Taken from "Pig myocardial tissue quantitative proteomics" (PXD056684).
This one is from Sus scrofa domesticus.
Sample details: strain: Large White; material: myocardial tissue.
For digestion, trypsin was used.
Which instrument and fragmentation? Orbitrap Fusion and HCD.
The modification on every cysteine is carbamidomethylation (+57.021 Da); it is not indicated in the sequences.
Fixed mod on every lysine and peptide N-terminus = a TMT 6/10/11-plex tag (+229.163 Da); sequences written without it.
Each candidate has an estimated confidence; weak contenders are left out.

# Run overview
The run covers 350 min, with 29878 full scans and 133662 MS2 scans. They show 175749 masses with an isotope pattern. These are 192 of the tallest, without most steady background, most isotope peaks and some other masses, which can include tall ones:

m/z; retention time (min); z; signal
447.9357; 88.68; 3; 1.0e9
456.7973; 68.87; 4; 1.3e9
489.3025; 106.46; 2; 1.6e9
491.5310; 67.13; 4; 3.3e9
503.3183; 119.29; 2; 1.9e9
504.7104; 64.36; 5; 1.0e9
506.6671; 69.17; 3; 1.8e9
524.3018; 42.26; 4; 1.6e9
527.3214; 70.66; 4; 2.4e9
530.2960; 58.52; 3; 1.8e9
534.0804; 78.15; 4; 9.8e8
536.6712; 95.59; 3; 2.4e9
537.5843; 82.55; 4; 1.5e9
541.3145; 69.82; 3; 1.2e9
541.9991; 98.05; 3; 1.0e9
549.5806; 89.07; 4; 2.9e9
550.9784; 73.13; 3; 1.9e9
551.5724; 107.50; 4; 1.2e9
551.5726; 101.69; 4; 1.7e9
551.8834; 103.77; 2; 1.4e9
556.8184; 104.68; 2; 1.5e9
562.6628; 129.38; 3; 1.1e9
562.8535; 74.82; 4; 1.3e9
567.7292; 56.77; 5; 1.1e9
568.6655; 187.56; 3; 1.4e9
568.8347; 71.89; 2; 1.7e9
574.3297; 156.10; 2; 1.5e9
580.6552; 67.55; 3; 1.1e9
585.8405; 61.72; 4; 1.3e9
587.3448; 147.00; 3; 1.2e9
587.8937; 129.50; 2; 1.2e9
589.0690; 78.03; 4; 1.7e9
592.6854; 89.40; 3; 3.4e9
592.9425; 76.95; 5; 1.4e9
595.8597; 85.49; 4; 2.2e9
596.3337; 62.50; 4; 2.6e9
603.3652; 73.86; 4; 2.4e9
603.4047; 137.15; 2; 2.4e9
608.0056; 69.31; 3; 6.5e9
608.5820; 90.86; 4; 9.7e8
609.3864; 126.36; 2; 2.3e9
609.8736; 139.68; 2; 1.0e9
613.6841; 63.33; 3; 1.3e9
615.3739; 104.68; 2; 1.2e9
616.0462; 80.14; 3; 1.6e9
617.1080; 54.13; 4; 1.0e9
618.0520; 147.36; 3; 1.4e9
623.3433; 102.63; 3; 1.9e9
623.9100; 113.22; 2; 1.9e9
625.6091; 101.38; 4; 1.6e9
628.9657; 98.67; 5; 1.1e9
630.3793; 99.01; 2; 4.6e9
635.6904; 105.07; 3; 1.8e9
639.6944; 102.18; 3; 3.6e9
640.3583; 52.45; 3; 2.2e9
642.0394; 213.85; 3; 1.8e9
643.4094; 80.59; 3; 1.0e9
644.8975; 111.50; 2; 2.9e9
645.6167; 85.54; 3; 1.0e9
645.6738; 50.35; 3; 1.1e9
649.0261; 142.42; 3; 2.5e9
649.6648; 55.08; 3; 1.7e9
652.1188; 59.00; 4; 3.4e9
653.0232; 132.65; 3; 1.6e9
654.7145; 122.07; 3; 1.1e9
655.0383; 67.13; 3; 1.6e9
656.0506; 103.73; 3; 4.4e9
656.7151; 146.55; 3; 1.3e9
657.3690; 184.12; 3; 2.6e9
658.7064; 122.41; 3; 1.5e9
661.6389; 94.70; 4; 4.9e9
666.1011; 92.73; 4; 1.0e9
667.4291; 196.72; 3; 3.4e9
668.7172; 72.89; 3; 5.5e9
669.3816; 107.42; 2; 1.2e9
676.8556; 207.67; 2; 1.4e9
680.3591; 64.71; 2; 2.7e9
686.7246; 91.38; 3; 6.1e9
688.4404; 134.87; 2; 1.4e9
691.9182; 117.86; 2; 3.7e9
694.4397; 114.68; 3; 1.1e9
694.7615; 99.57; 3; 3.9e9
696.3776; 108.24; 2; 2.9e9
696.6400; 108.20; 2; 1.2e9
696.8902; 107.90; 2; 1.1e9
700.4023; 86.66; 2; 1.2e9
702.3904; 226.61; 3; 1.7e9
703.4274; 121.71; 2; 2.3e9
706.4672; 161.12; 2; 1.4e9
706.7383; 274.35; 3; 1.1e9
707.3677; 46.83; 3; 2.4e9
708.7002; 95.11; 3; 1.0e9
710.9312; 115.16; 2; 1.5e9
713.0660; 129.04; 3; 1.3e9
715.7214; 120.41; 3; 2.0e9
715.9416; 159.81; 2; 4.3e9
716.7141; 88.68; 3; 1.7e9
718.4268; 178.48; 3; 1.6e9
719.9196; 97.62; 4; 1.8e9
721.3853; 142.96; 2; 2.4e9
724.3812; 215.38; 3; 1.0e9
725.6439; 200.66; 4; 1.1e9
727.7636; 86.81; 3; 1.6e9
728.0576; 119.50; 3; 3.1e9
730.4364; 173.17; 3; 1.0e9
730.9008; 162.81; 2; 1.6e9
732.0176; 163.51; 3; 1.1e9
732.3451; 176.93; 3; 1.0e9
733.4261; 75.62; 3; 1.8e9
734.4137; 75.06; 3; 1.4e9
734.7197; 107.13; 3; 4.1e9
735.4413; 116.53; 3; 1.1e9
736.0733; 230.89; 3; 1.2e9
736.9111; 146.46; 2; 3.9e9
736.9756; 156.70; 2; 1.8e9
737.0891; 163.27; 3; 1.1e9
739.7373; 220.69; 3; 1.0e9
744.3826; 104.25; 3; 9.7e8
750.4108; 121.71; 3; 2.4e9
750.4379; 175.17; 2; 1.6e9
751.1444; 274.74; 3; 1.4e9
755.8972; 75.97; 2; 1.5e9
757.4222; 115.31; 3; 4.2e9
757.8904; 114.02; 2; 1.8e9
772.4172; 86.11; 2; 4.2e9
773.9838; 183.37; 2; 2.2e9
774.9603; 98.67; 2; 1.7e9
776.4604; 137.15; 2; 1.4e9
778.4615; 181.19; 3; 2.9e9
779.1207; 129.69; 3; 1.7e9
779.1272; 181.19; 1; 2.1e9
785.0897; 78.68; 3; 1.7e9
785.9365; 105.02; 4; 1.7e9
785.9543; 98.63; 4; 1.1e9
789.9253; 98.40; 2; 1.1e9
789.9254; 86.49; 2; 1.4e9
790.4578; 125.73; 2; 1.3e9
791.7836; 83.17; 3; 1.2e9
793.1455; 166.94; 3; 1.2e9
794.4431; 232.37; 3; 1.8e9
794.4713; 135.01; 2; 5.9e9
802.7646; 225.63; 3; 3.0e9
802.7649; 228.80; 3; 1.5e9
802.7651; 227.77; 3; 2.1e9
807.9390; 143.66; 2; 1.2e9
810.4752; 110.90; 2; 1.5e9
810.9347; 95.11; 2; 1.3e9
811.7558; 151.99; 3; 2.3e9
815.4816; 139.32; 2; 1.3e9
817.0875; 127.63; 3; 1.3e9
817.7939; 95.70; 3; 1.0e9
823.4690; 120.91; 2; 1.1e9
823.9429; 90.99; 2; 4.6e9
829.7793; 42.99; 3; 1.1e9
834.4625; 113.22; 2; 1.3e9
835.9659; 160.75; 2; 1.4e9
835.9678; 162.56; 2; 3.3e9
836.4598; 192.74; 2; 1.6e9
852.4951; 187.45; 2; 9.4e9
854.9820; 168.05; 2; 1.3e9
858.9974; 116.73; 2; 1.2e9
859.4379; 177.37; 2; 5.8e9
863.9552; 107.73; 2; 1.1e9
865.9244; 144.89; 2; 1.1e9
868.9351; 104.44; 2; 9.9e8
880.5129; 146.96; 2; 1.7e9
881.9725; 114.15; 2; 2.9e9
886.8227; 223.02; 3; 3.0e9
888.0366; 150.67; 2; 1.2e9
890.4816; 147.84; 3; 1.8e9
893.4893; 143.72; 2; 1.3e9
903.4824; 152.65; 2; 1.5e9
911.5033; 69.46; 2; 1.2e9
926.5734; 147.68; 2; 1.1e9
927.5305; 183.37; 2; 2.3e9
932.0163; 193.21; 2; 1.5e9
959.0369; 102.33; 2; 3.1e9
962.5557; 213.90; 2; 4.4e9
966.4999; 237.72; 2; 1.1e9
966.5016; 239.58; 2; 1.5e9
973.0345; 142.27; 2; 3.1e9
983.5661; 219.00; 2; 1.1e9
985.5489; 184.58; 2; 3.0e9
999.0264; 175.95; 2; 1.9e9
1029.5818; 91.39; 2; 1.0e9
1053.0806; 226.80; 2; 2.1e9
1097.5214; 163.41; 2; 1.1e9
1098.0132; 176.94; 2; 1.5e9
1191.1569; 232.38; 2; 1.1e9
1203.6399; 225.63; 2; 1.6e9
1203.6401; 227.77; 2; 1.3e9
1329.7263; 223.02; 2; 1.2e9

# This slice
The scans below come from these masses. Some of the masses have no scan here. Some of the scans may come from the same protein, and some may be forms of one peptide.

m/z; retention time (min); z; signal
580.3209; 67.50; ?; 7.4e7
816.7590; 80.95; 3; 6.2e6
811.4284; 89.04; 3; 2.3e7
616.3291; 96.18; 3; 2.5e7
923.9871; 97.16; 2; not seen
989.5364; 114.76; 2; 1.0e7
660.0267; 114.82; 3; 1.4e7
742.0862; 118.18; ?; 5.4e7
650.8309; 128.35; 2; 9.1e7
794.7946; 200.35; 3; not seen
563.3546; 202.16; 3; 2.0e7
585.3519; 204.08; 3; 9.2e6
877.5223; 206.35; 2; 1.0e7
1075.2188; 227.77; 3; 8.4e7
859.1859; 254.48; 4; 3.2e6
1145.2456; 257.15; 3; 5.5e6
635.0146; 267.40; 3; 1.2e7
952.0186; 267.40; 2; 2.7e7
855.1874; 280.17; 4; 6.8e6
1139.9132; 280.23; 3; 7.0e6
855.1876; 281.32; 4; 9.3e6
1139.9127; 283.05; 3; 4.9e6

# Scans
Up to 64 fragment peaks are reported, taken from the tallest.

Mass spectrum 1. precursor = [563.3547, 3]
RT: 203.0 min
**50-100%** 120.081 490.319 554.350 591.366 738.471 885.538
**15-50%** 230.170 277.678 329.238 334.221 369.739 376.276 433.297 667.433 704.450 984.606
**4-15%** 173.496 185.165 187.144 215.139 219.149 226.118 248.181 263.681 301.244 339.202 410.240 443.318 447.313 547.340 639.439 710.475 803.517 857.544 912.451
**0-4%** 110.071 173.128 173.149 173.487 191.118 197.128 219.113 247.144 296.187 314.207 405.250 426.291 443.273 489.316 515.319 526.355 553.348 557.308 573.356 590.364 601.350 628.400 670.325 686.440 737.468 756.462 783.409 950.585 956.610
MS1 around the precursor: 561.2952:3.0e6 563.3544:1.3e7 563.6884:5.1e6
Peaks accounted for:
- imm F, 120.08
- internal IT-CO, 187.14
- internal AF-CO, 191.12
- internal IT-H2O, 197.13
- internal IT, 215.14
- internal AF, 219.11
- internal FV-CO, 219.15
- internal PQ, 226.12
- intact tag, 230.17
- internal FV, 247.14
- y4++, 296.19
- a1, 301.24
- internal VIT, 314.21
- b1, 329.24
- internal PQI, 339.20
- y1, 376.28
- internal PQIA, 410.24
- b2, 426.29
- y2, 433.30
- y3, 490.32
- a3, 526.36
- b3, 554.35
- internal PQIAF, 557.31
- y4-H2O, 573.36
- y4, 591.37
- a4, 639.44
- b4, 667.43
- y5-H2O, 686.44
- y5, 704.45
- a5, 710.48
- b5, 738.47
- y6, 803.52
- a6, 857.54
- b6, 885.54
- y7, 950.59
- a7, 956.61
- b7, 984.61
Match: VPQIAFVITGGK (99%)
Source protein: Collagen alpha-3(VI) chain (A0A8D1GXN3)

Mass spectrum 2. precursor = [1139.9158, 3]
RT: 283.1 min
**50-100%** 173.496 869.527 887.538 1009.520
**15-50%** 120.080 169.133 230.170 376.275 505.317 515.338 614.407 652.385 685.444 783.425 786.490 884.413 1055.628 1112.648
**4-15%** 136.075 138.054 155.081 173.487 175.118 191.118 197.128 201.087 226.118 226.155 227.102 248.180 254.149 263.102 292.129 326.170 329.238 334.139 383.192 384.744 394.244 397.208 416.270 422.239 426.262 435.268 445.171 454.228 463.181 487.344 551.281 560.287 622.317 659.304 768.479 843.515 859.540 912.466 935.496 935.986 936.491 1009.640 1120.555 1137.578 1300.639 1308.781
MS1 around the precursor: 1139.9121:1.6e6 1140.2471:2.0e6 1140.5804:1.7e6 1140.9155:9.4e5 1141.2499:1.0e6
Peaks accounted for:
- imm F, 120.08
- imm Y, 136.08
- internal GP, 155.08
- internal PV-CO, 169.13
- internal PV, 197.13
- internal EA, 201.09
- internal QP, 226.12
- internal PE, 227.10
- intact tag, 230.17
- internal GPV, 254.15
- internal FD, 263.10
- internal YQ, 292.13
- internal PVE, 326.17
- b1, 329.24
- internal AFD, 334.14
- y1, 376.28
- internal GPVE, 383.19
- internal PVEA, 397.21
- b2, 416.27
- internal PAGPV, 422.24
- internal EAFD, 463.18
- a3, 487.34
- y2, 505.32
- b3, 515.34
- internal PAGPVE, 551.28
- y7-H2O++, 560.29
- b4, 614.41
- y3, 652.39
- internal PVEAFD, 659.30
- b5, 685.44
- b6-H2O, 768.48
- y4, 783.43
- b6, 786.49
- a7, 859.54
- b7-H2O, 869.53
- b7, 887.54
- y5, 912.47
- y6, 1009.52
- b9, 1055.63
- b10, 1112.65
- y7-NH3, 1120.56
- y7, 1137.58
- y8, 1300.64
- b12, 1308.78
Match: VSVVATTPAGPVEAFDFAEYQPEMFEK (99%)
Source protein: Collagen alpha-3(VI) chain (A0A8D1GXN3)

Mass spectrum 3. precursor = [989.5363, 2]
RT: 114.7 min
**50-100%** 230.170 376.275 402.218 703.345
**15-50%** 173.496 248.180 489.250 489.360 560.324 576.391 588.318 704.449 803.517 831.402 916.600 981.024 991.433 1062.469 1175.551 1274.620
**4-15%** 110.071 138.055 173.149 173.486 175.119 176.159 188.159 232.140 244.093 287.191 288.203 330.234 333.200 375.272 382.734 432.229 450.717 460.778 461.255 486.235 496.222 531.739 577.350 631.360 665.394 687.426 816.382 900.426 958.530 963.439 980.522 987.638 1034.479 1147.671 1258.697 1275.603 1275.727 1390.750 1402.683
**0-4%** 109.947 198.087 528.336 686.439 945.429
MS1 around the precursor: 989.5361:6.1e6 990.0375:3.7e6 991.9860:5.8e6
Peaks accounted for:
- intact tag, 230.17
- internal DQ, 244.09
- b1, 287.19
- y1, 376.28
- b2, 402.22
- a3, 461.26
- b3, 489.25
- y2, 489.36
- a4, 560.32
- y3, 576.39
- b4, 588.32
- y4-H2O, 686.44
- y4-NH3, 687.43
- b5, 703.35
- y4, 704.45
- y5, 803.52
- b6, 831.40
- y6, 916.60
- a7, 963.44
- precursor-H2O++, 980.52
- precursor-NH3++, 981.02
- y7, 987.64
- b7, 991.43
- a8, 1034.48
- b8, 1062.47
- y8, 1147.67
- b9, 1175.55
- y9-NH3, 1258.70
- b10, 1274.62
- y9, 1275.73
- y10, 1390.75
- b11, 1402.68
Match: GDSVDQCALVQSIK (99%)
Source protein: Collagen alpha-3(VI) chain (A0A8D1GXN3)

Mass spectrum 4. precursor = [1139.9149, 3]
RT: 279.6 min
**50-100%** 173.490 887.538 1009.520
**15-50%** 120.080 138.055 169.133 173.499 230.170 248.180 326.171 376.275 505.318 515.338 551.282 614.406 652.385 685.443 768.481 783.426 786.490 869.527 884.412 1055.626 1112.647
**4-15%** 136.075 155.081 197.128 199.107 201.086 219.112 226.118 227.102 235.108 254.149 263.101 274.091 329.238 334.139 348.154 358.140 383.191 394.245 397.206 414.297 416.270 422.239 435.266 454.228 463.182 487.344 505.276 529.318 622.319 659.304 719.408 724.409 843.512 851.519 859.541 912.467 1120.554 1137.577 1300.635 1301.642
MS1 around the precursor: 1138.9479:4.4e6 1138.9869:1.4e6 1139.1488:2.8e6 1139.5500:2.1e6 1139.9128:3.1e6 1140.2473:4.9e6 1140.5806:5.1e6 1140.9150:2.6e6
Same precursor as scan 2, but 4 min earlier. Recurring here: scan 2's y1, y2, y3, y4, y5, y6, y7 and y8.
Peaks accounted for:
- imm F, 120.08
- imm Y, 136.08
- internal GP, 155.08
- internal PV-CO, 169.13
- internal PV, 197.13
- internal TP, 199.11
- internal EA, 201.09
- internal AF, 219.11
- internal QP, 226.12
- internal PE, 227.10
- intact tag, 230.17
- internal FD-CO, 235.11
- internal GPV, 254.15
- internal FD, 263.10
- internal PVE, 326.17
- b1, 329.24
- internal AFD, 334.14
- internal EAF, 348.15
- internal PEM, 358.14
- y1, 376.28
- internal GPVE, 383.19
- internal PVEA, 397.21
- b2, 416.27
- internal PAGPV, 422.24
- internal EAFD, 463.18
- a3, 487.34
- y2, 505.32
- b3, 515.34
- internal PAGPVE, 551.28
- b4, 614.41
- y3, 652.39
- internal PVEAFD, 659.30
- b5, 685.44
- b6-H2O, 768.48
- y4, 783.43
- b6, 786.49
- a7, 859.54
- b7-H2O, 869.53
- b7, 887.54
- y5, 912.47
- y6, 1009.52
- b9, 1055.63
- b10, 1112.65
- y7-NH3, 1120.55
- y7, 1137.58
- y8, 1300.64
- y8 isotope, 1301.64
Match: VSVVATTPAGPVEAFDFAEYQPEMFEK (99%)
Source protein: Collagen alpha-3(VI) chain (A0A8D1GXN3)

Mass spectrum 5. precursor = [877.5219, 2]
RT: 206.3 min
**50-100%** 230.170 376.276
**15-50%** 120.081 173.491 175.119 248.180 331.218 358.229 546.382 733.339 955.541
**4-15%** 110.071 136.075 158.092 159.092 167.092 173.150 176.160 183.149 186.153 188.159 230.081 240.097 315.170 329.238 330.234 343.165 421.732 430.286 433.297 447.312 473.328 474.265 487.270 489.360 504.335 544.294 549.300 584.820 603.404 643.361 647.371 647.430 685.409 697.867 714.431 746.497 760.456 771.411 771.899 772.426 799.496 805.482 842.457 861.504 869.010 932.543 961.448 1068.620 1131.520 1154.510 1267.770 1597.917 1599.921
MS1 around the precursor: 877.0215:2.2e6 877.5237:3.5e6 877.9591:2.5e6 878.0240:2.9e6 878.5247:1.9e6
Peaks accounted for:
- y1-NH3, 158.09
- y1, 175.12
- intact tag, 230.17
- a1, 330.23
- b1, 358.23
- y4, 474.27
- b2, 487.27
- b3, 544.29
- b4, 643.36
- b5, 771.41
- y7, 799.50
- b6, 842.46
- precursor-NH3++, 869.01
- b7, 955.54
- b8, 1068.62
- y12, 1267.77
Match: QEGVQALILVGLER (99%)
Source protein: Collagen alpha-3(VI) chain (A0A8D1GXN3)
Looks chimeric with: TVLGNFAAFVQK/2 at m/z 877.02, with y1 376.28, b2 430.29, y2 504.34, y3 603.40, b5 714.43, b6 861.50, b7 932.54

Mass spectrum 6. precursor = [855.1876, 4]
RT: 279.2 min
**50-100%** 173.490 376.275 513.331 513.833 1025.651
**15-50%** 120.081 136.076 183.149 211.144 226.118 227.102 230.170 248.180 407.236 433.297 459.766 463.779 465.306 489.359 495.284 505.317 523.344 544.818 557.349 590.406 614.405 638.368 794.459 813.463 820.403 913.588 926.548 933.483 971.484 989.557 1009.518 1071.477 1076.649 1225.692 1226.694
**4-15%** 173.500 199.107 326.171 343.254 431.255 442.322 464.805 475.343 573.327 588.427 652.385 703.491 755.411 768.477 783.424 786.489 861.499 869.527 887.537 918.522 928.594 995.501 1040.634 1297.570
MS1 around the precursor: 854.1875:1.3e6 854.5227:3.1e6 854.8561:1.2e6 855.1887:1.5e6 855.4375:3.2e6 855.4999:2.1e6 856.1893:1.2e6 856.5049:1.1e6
Same neutral mass as scan 4, in a different charge state and at about the same time. The peaks in common include that scan's b4, b6, b7, y1, y2, y3, y4 and y6.
Peaks accounted for:
- imm F, 120.08
- imm Y, 136.08
- intact tag, 230.17
- y1, 376.28
- y2, 505.32
- b4, 614.41
- y3, 652.39
- b6-H2O, 768.48
- y4, 783.42
- b6, 786.49
- b7-H2O, 869.53
- b7, 887.54
- y6, 1009.52
Match: VSVVATTPAGPVEAFDFAEYQPEMFEK (90%)
Source protein: Collagen alpha-3(VI) chain (A0A8D1GXN3)

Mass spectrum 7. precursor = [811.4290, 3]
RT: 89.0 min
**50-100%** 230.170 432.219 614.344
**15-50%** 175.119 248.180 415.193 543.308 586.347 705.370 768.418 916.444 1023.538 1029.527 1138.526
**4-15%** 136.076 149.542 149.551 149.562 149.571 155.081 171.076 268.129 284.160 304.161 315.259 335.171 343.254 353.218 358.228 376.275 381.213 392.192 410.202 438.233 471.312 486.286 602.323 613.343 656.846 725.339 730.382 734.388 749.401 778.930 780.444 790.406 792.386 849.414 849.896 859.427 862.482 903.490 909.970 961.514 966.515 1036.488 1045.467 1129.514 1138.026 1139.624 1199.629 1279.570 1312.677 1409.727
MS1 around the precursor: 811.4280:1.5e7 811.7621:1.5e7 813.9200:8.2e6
Peaks accounted for:
- internal PG, 155.08
- internal P[Oxidation]G, 171.08
- y1, 175.12
- intact tag, 230.17
- internal GPP[Oxidation], 268.13
- internal P[Oxidation]GL, 284.16
- b2, 358.23
- internal PP[Oxidation]GL, 381.21
- internal PGPTG, 410.20
- y4-NH3, 415.19
- y4, 432.22
- b3, 486.29
- b4, 543.31
- a5, 586.35
- y6, 602.32
- b5, 614.34
- y13++, 656.85
- y14++, 705.37
- y7, 730.38
- b7, 768.42
- y8, 859.43
- y19++, 909.97
- y9, 916.44
- b9, 966.52
- b10, 1023.54
- y10, 1029.53
- y12, 1199.63
- y13, 1312.68
- y14, 1409.73
Match: GAQGAPGPTGPP[Oxidation]GLIGEQGIP[Oxidation]GSR (75%); none of these (25%)
Source protein: Collagen alpha-3(VI) chain (A0A8D1GXN3), if the peptide is right

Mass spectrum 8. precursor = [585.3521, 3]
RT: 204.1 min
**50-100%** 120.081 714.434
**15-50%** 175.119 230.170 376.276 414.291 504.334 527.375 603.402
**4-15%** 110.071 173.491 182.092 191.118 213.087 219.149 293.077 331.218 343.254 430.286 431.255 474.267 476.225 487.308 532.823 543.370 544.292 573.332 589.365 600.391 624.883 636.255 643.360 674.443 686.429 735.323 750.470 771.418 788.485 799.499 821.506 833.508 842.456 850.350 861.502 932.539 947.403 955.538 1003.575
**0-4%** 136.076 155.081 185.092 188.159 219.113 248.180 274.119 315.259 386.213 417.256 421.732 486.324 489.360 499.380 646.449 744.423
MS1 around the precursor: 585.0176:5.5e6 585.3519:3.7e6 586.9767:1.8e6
The same neutral mass as scan 5, in a different charge state, but 2 min earlier. The peaks in common include that scan's b3, b4, b5, b6, b7, y1, y4 and y7.
Peaks accounted for:
- y1, 175.12
- intact tag, 230.17
- y4, 474.27
- b3, 544.29
- y5, 573.33
- b4, 643.36
- b5, 771.42
- y7, 799.50
- b6, 842.46
- b7, 955.54
Match: QEGVQALILVGLER (90%)
Source protein: Collagen alpha-3(VI) chain (A0A8D1GXN3)
Looks chimeric with: TVLGNFAAFVQK/3 at m/z 585.02, with y1 376.28, b2 430.29, y2 504.33, b3 543.37, b4 600.39, y3 603.40, b5 714.43, y4 750.47, y5 821.51, b6 861.50, b7 932.54, b8 1003.58

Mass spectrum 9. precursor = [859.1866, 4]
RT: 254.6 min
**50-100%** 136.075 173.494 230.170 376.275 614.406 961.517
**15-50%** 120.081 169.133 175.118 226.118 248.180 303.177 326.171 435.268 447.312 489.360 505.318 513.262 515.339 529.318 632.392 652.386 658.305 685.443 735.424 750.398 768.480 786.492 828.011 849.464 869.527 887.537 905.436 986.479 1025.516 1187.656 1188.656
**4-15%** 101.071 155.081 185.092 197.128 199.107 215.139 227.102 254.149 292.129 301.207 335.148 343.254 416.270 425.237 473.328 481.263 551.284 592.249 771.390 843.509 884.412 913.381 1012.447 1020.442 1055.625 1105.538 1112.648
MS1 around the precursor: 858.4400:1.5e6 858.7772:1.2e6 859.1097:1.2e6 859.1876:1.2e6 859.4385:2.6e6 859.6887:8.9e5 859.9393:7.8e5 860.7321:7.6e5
Relative to scan 2, the neutral mass is about 15.99 Da heavier. Recurring here: scan 2's b5, b6, b7, b9, b10, y1, y2 and y3. Shifted by that mass: scan 2's y6 to 1025.52.
Peaks accounted for:
- imm Q, 101.07
- imm F, 120.08
- imm Y, 136.08
- internal GP, 155.08
- internal PV-CO, 169.13
- internal PV, 197.13
- internal TP, 199.11
- internal QP, 226.12
- internal PE, 227.10
- intact tag, 230.17
- internal GPV, 254.15
- internal YQ, 292.13
- internal PVE, 326.17
- y1, 376.28
- b2, 416.27
- y6-CH4SO++, 481.26
- y2, 505.32
- y6++, 513.26
- b3, 515.34
- internal PAGPVE, 551.28
- b4, 614.41
- y3, 652.39
- b5, 685.44
- y4-CH4SO, 735.42
- b6-H2O, 768.48
- b6, 786.49
- b7-H2O, 869.53
- b7, 887.54
- y6-CH4SO, 961.52
- y6, 1025.52
- b9, 1055.63
- b10, 1112.65
Match: VSVVATTPAGPVEAFDFAEYQPEM[Oxidation]FEK (90%)
Source protein: Collagen alpha-3(VI) chain (A0A8D1GXN3)

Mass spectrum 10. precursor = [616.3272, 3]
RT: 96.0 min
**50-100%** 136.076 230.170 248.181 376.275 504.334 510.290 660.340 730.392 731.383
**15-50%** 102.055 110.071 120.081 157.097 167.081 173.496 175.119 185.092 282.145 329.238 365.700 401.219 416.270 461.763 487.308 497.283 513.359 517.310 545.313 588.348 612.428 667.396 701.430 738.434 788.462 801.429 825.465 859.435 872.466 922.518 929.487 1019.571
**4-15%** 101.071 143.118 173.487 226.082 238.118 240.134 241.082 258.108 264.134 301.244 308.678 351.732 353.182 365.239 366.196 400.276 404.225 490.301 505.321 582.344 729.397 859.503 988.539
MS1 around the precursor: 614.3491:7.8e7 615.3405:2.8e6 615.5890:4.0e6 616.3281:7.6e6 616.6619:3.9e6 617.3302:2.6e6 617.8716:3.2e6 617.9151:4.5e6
Peaks accounted for:
- imm Q, 101.07
- imm E, 102.06
- y1, 175.12
- intact tag, 230.17
- y3, 404.23
- b2, 416.27
- y4, 517.31
- b3, 545.31
- y5, 588.35
- b4, 660.34
- y6, 701.43
- b5, 731.38
- y7, 788.46
- b6, 859.44
- y8, 859.50
- y9, 988.54
Match: SVEDAQEASLALTQR (98%)
Source protein: Collagen alpha-3(VI) chain (A0A8D1GXN3)
Looks chimeric with: VSAENAAGLSEPSPPSAYQK/4 at m/z 616.08, with y1 376.28, b3 487.31, y2 504.33, y3 667.40, b5 730.39, y4 738.43, b6 801.43, y5 825.47, b7 872.47, y6 922.52, b8 929.49, y7 1019.57

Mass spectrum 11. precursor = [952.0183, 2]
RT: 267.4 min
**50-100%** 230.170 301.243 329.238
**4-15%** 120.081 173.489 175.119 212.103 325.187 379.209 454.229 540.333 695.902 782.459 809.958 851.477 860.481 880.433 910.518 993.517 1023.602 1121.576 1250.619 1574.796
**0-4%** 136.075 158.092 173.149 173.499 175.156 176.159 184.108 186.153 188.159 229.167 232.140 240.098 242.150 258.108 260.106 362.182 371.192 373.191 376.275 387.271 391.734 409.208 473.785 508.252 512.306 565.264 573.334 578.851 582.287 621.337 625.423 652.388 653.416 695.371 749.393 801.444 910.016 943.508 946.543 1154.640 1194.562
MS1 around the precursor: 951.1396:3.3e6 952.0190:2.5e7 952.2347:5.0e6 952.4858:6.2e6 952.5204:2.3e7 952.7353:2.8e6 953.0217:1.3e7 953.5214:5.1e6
Peaks accounted for:
- imm F, 120.08
- y1-NH3, 158.09
- y1, 175.12
- internal PN-CO, 184.11
- internal PN, 212.10
- intact tag, 230.17
- y2, 232.14
- internal EQ-H2O, 240.10
- internal QL, 242.15
- internal EQ, 258.11
- internal MQ, 260.11
- a1, 301.24
- internal PNL, 325.19
- b1, 329.24
- y3-NH3, 362.18
- internal LEQ, 371.19
- internal QLM, 373.19
- y3, 379.21
- internal PNLE, 454.23
- y4, 508.25
- b3, 540.33
- internal PNLEQ, 582.29
- y5, 621.34
- a4, 625.42
- b4, 653.42
- internal PNLEQL, 695.37
- y6, 749.39
- b5, 782.46
- y7, 880.43
- b6, 910.52
- precursor-NH3++, 943.51
- y8, 993.52
- b7, 1023.60
- y9, 1121.58
- b8, 1154.64
- y10, 1250.62
- y13, 1574.80
Match: VPNLEQLMQLEFGR (99%)
Source protein: Collagen alpha-3(VI) chain (A0A8D1GXN3)

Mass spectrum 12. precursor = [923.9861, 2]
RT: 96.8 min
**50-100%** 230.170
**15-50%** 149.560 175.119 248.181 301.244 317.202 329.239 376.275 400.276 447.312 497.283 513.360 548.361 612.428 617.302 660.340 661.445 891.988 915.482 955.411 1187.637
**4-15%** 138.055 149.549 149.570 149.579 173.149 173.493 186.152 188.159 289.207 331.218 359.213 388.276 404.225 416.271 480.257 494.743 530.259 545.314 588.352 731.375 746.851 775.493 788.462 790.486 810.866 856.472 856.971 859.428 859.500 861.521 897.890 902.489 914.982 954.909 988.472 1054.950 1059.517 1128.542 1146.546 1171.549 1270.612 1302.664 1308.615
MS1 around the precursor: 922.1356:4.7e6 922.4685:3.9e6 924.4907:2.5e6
The same neutral mass as scan 10, at another charge. Recurring here: that scan's b4, b5, b6, y1, y3, y5, y7 and y8.
Peaks accounted for:
- y1, 175.12
- intact tag, 230.17
- a1, 289.21
- b1, 317.20
- a2, 388.28
- y3, 404.23
- b2, 416.27
- b3, 545.31
- y5, 588.35
- b4, 660.34
- b5, 731.38
- y7, 788.46
- b6, 859.43
- y8, 859.50
- precursor-H2O++, 914.98
- precursor-NH3++, 915.48
- b7, 988.47
- b8, 1059.52
- b9-H2O, 1128.54
- b9, 1146.55
- y11, 1187.64
- y12, 1302.66
Match: SVEDAQEASLALTQR (99%)
Source protein: Collagen alpha-3(VI) chain (A0A8D1GXN3)

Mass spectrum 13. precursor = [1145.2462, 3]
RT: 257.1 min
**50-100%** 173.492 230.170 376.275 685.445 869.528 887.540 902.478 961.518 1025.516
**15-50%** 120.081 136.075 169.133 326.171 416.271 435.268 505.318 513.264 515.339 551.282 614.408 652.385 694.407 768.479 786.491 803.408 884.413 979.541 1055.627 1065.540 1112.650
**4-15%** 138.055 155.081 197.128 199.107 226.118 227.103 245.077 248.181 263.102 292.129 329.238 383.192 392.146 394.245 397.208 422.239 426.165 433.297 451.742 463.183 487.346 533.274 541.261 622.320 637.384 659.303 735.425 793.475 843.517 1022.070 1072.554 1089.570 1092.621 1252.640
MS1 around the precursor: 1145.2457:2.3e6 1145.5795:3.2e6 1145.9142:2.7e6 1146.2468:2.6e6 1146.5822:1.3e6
Same neutral mass as scan 9, in a different charge state, but 2 min later. Shared peaks include scan 9's b7, b9, b10, y1, y2, y3, y6 and y6++.
Peaks accounted for:
- imm F, 120.08
- imm Y, 136.08
- internal GP, 155.08
- internal PV-CO, 169.13
- internal PV, 197.13
- internal TP, 199.11
- internal QP, 226.12
- internal PE, 227.10
- intact tag, 230.17
- internal FD, 263.10
- internal YQ, 292.13
- internal PVE, 326.17
- b1, 329.24
- y1, 376.28
- internal GPVE, 383.19
- internal PVEA, 397.21
- b2, 416.27
- internal PAGPV, 422.24
- internal EAFD, 463.18
- a3, 487.35
- y2, 505.32
- y6++, 513.26
- b3, 515.34
- internal PAGPVE, 551.28
- b4, 614.41
- y3, 652.39
- internal PVEAFD, 659.30
- b5, 685.45
- y4-CH4SO, 735.43
- b6-H2O, 768.48
- b6, 786.49
- b7-H2O, 869.53
- b7, 887.54
- y6-CH4SO, 961.52
- y6, 1025.52
- b9, 1055.63
- y7-CH4SO, 1089.57
- b10, 1112.65
- y8-CH4SO, 1252.64
Match: VSVVATTPAGPVEAFDFAEYQPEM[Oxidation]FEK (99%)
Source protein: Collagen alpha-3(VI) chain (A0A8D1GXN3)

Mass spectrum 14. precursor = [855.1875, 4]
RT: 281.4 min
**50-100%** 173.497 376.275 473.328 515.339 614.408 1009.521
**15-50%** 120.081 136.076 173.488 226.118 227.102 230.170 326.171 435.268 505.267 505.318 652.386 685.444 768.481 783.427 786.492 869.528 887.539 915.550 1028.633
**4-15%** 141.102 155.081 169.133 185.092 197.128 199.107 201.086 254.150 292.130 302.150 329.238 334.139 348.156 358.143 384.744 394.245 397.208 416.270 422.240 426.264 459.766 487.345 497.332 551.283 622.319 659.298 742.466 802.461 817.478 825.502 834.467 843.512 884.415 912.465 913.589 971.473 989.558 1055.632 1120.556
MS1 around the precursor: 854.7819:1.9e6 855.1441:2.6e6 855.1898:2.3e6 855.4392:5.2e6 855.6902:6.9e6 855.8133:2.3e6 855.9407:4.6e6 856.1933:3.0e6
Same precursor as scan 6, but 2 min later. Shared peaks include scan 6's b4, b6, b7, y1, y2, y3, y4 and y6.
Peaks accounted for:
- imm F, 120.08
- imm Y, 136.08
- internal GP, 155.08
- internal PV-CO, 169.13
- internal PV, 197.13
- internal TP, 199.11
- internal EA, 201.09
- internal QP, 226.12
- internal PE, 227.10
- intact tag, 230.17
- internal GPV, 254.15
- internal YQ, 292.13
- internal PVE, 326.17
- b1, 329.24
- internal AFD, 334.14
- internal EAF, 348.16
- internal PEM, 358.14
- y1, 376.28
- internal PVEA, 397.21
- b2, 416.27
- internal PAGPV, 422.24
- a3, 487.35
- b3-H2O, 497.33
- y6++, 505.27
- y2, 505.32
- b3, 515.34
- internal PAGPVE, 551.28
- b4, 614.41
- y3, 652.39
- b5, 685.44
- b6-H2O, 768.48
- y4, 783.43
- b6, 786.49
- b7-H2O, 869.53
- b7, 887.54
- y5, 912.47
- y6, 1009.52
- b9, 1055.63
- y7-NH3, 1120.56
Match: VSVVATTPAGPVEAFDFAEYQPEMFEK (99%)
Source protein: Collagen alpha-3(VI) chain (A0A8D1GXN3)

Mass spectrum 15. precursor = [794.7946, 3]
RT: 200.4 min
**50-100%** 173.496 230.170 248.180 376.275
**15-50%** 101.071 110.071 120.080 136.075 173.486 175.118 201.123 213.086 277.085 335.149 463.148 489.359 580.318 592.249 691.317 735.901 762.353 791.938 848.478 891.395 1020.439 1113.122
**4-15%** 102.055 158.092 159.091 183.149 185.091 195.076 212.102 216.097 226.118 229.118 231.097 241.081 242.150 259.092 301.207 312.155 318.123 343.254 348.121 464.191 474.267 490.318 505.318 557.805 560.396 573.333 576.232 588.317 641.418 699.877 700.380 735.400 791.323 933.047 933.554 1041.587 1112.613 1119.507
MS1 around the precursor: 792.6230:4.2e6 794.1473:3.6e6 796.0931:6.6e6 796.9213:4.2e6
Peaks accounted for:
- imm Q, 101.07
- imm E, 102.06
- y1-NH3, 158.09
- y1, 175.12
- intact tag, 230.17
- b1, 301.21
- y4, 474.27
- b8++, 557.81
- y5, 573.33
- b4, 588.32
- b11++, 699.88
- b11++ isotope, 700.38
- b12++, 735.40
- b12++ isotope, 735.90
- b13++, 791.94
- b14++, 848.48
- y17++, 933.05
- y17++ isotope, 933.55
Match: ASEALRQEGVQALILVGLER at M+1 (90%)
Source protein: Collagen alpha-3(VI) chain (A0A8D1GXN3)

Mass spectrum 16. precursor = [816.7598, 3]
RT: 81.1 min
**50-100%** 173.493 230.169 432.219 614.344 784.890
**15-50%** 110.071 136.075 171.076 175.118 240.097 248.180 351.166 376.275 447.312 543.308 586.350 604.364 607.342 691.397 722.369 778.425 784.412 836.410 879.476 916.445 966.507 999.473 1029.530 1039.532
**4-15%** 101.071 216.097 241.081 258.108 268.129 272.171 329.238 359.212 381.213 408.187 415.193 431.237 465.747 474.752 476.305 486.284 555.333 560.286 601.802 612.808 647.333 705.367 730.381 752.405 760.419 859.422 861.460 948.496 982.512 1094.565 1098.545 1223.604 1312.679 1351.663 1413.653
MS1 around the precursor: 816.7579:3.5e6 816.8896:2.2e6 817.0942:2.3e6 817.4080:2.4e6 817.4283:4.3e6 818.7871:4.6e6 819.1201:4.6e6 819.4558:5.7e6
Peaks accounted for:
- imm Q, 101.07
- y1, 175.12
- intact tag, 230.17
- internal P[Oxidation]GS-H2O, 240.10
- internal P[Oxidation]GS, 258.11
- internal P[Oxidation]GP, 268.13
- internal PP[Oxidation]GL, 381.21
- y4-NH3, 415.19
- y4, 432.22
- b3, 486.28
- b4, 543.31
- a5, 586.35
- b5, 614.34
- y14++, 705.37
- y7, 730.38
- b7, 784.41
- y8, 859.42
- y9, 916.45
- b9, 982.51
- y10, 1029.53
- b10, 1039.53
- y13, 1312.68
Match: GAQGAP[Oxidation]GPTGPP[Oxidation]GLIGEQGIP[Oxidation]GSR (75%); none of these (25%)
Source protein: Collagen alpha-3(VI) chain (A0A8D1GXN3), if the peptide is right

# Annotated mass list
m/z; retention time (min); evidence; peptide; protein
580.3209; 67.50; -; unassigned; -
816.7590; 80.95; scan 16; GAQGAP[Oxidation]GPTGPP[Oxidation]GLIGEQGIP[Oxidation]GSR (uncertain); Collagen alpha-3(VI) chain (A0A8D1GXN3), if the peptide is right
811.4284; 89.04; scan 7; GAQGAPGPTGPP[Oxidation]GLIGEQGIP[Oxidation]GSR (uncertain); Collagen alpha-3(VI) chain (A0A8D1GXN3), if the peptide is right
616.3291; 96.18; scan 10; SVEDAQEASLALTQR; Collagen alpha-3(VI) chain (A0A8D1GXN3)
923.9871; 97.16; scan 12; SVEDAQEASLALTQR; Collagen alpha-3(VI) chain (A0A8D1GXN3)
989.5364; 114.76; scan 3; GDSVDQCALVQSIK; Collagen alpha-3(VI) chain (A0A8D1GXN3)
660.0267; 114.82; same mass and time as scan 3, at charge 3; GDSVDQCALVQSIK; Collagen alpha-3(VI) chain (A0A8D1GXN3)
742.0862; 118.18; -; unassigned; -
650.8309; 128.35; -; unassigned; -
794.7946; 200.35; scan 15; ASEALRQEGVQALILVGLER at M+1; Collagen alpha-3(VI) chain (A0A8D1GXN3)
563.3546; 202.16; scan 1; VPQIAFVITGGK; Collagen alpha-3(VI) chain (A0A8D1GXN3)
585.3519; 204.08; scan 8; QEGVQALILVGLER; Collagen alpha-3(VI) chain (A0A8D1GXN3)
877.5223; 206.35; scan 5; QEGVQALILVGLER; Collagen alpha-3(VI) chain (A0A8D1GXN3)
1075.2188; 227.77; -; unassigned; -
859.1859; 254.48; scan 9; VSVVATTPAGPVEAFDFAEYQPEM[Oxidation]FEK; Collagen alpha-3(VI) chain (A0A8D1GXN3)
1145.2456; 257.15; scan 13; VSVVATTPAGPVEAFDFAEYQPEM[Oxidation]FEK; Collagen alpha-3(VI) chain (A0A8D1GXN3)
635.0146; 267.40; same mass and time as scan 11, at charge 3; VPNLEQLMQLEFGR; Collagen alpha-3(VI) chain (A0A8D1GXN3)
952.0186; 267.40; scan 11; VPNLEQLMQLEFGR; Collagen alpha-3(VI) chain (A0A8D1GXN3)
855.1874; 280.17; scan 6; VSVVATTPAGPVEAFDFAEYQPEMFEK; Collagen alpha-3(VI) chain (A0A8D1GXN3)
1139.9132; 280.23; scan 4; VSVVATTPAGPVEAFDFAEYQPEMFEK; Collagen alpha-3(VI) chain (A0A8D1GXN3)
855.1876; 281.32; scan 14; VSVVATTPAGPVEAFDFAEYQPEMFEK; Collagen alpha-3(VI) chain (A0A8D1GXN3)
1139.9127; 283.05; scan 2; VSVVATTPAGPVEAFDFAEYQPEMFEK; Collagen alpha-3(VI) chain (A0A8D1GXN3)

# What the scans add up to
- Scans 1, 2, 3, 4, 5, 6, 8, 9, 10, 11, 12, 13, 14 and 15: 7 peptides of Collagen alpha-3(VI) chain (A0A8D1GXN3). These scans cover residues 1245-1271, 1389-1415, 1467-1500 and 1873-1886 of its 2697 residues. Scans 7 and 16 may belong here too.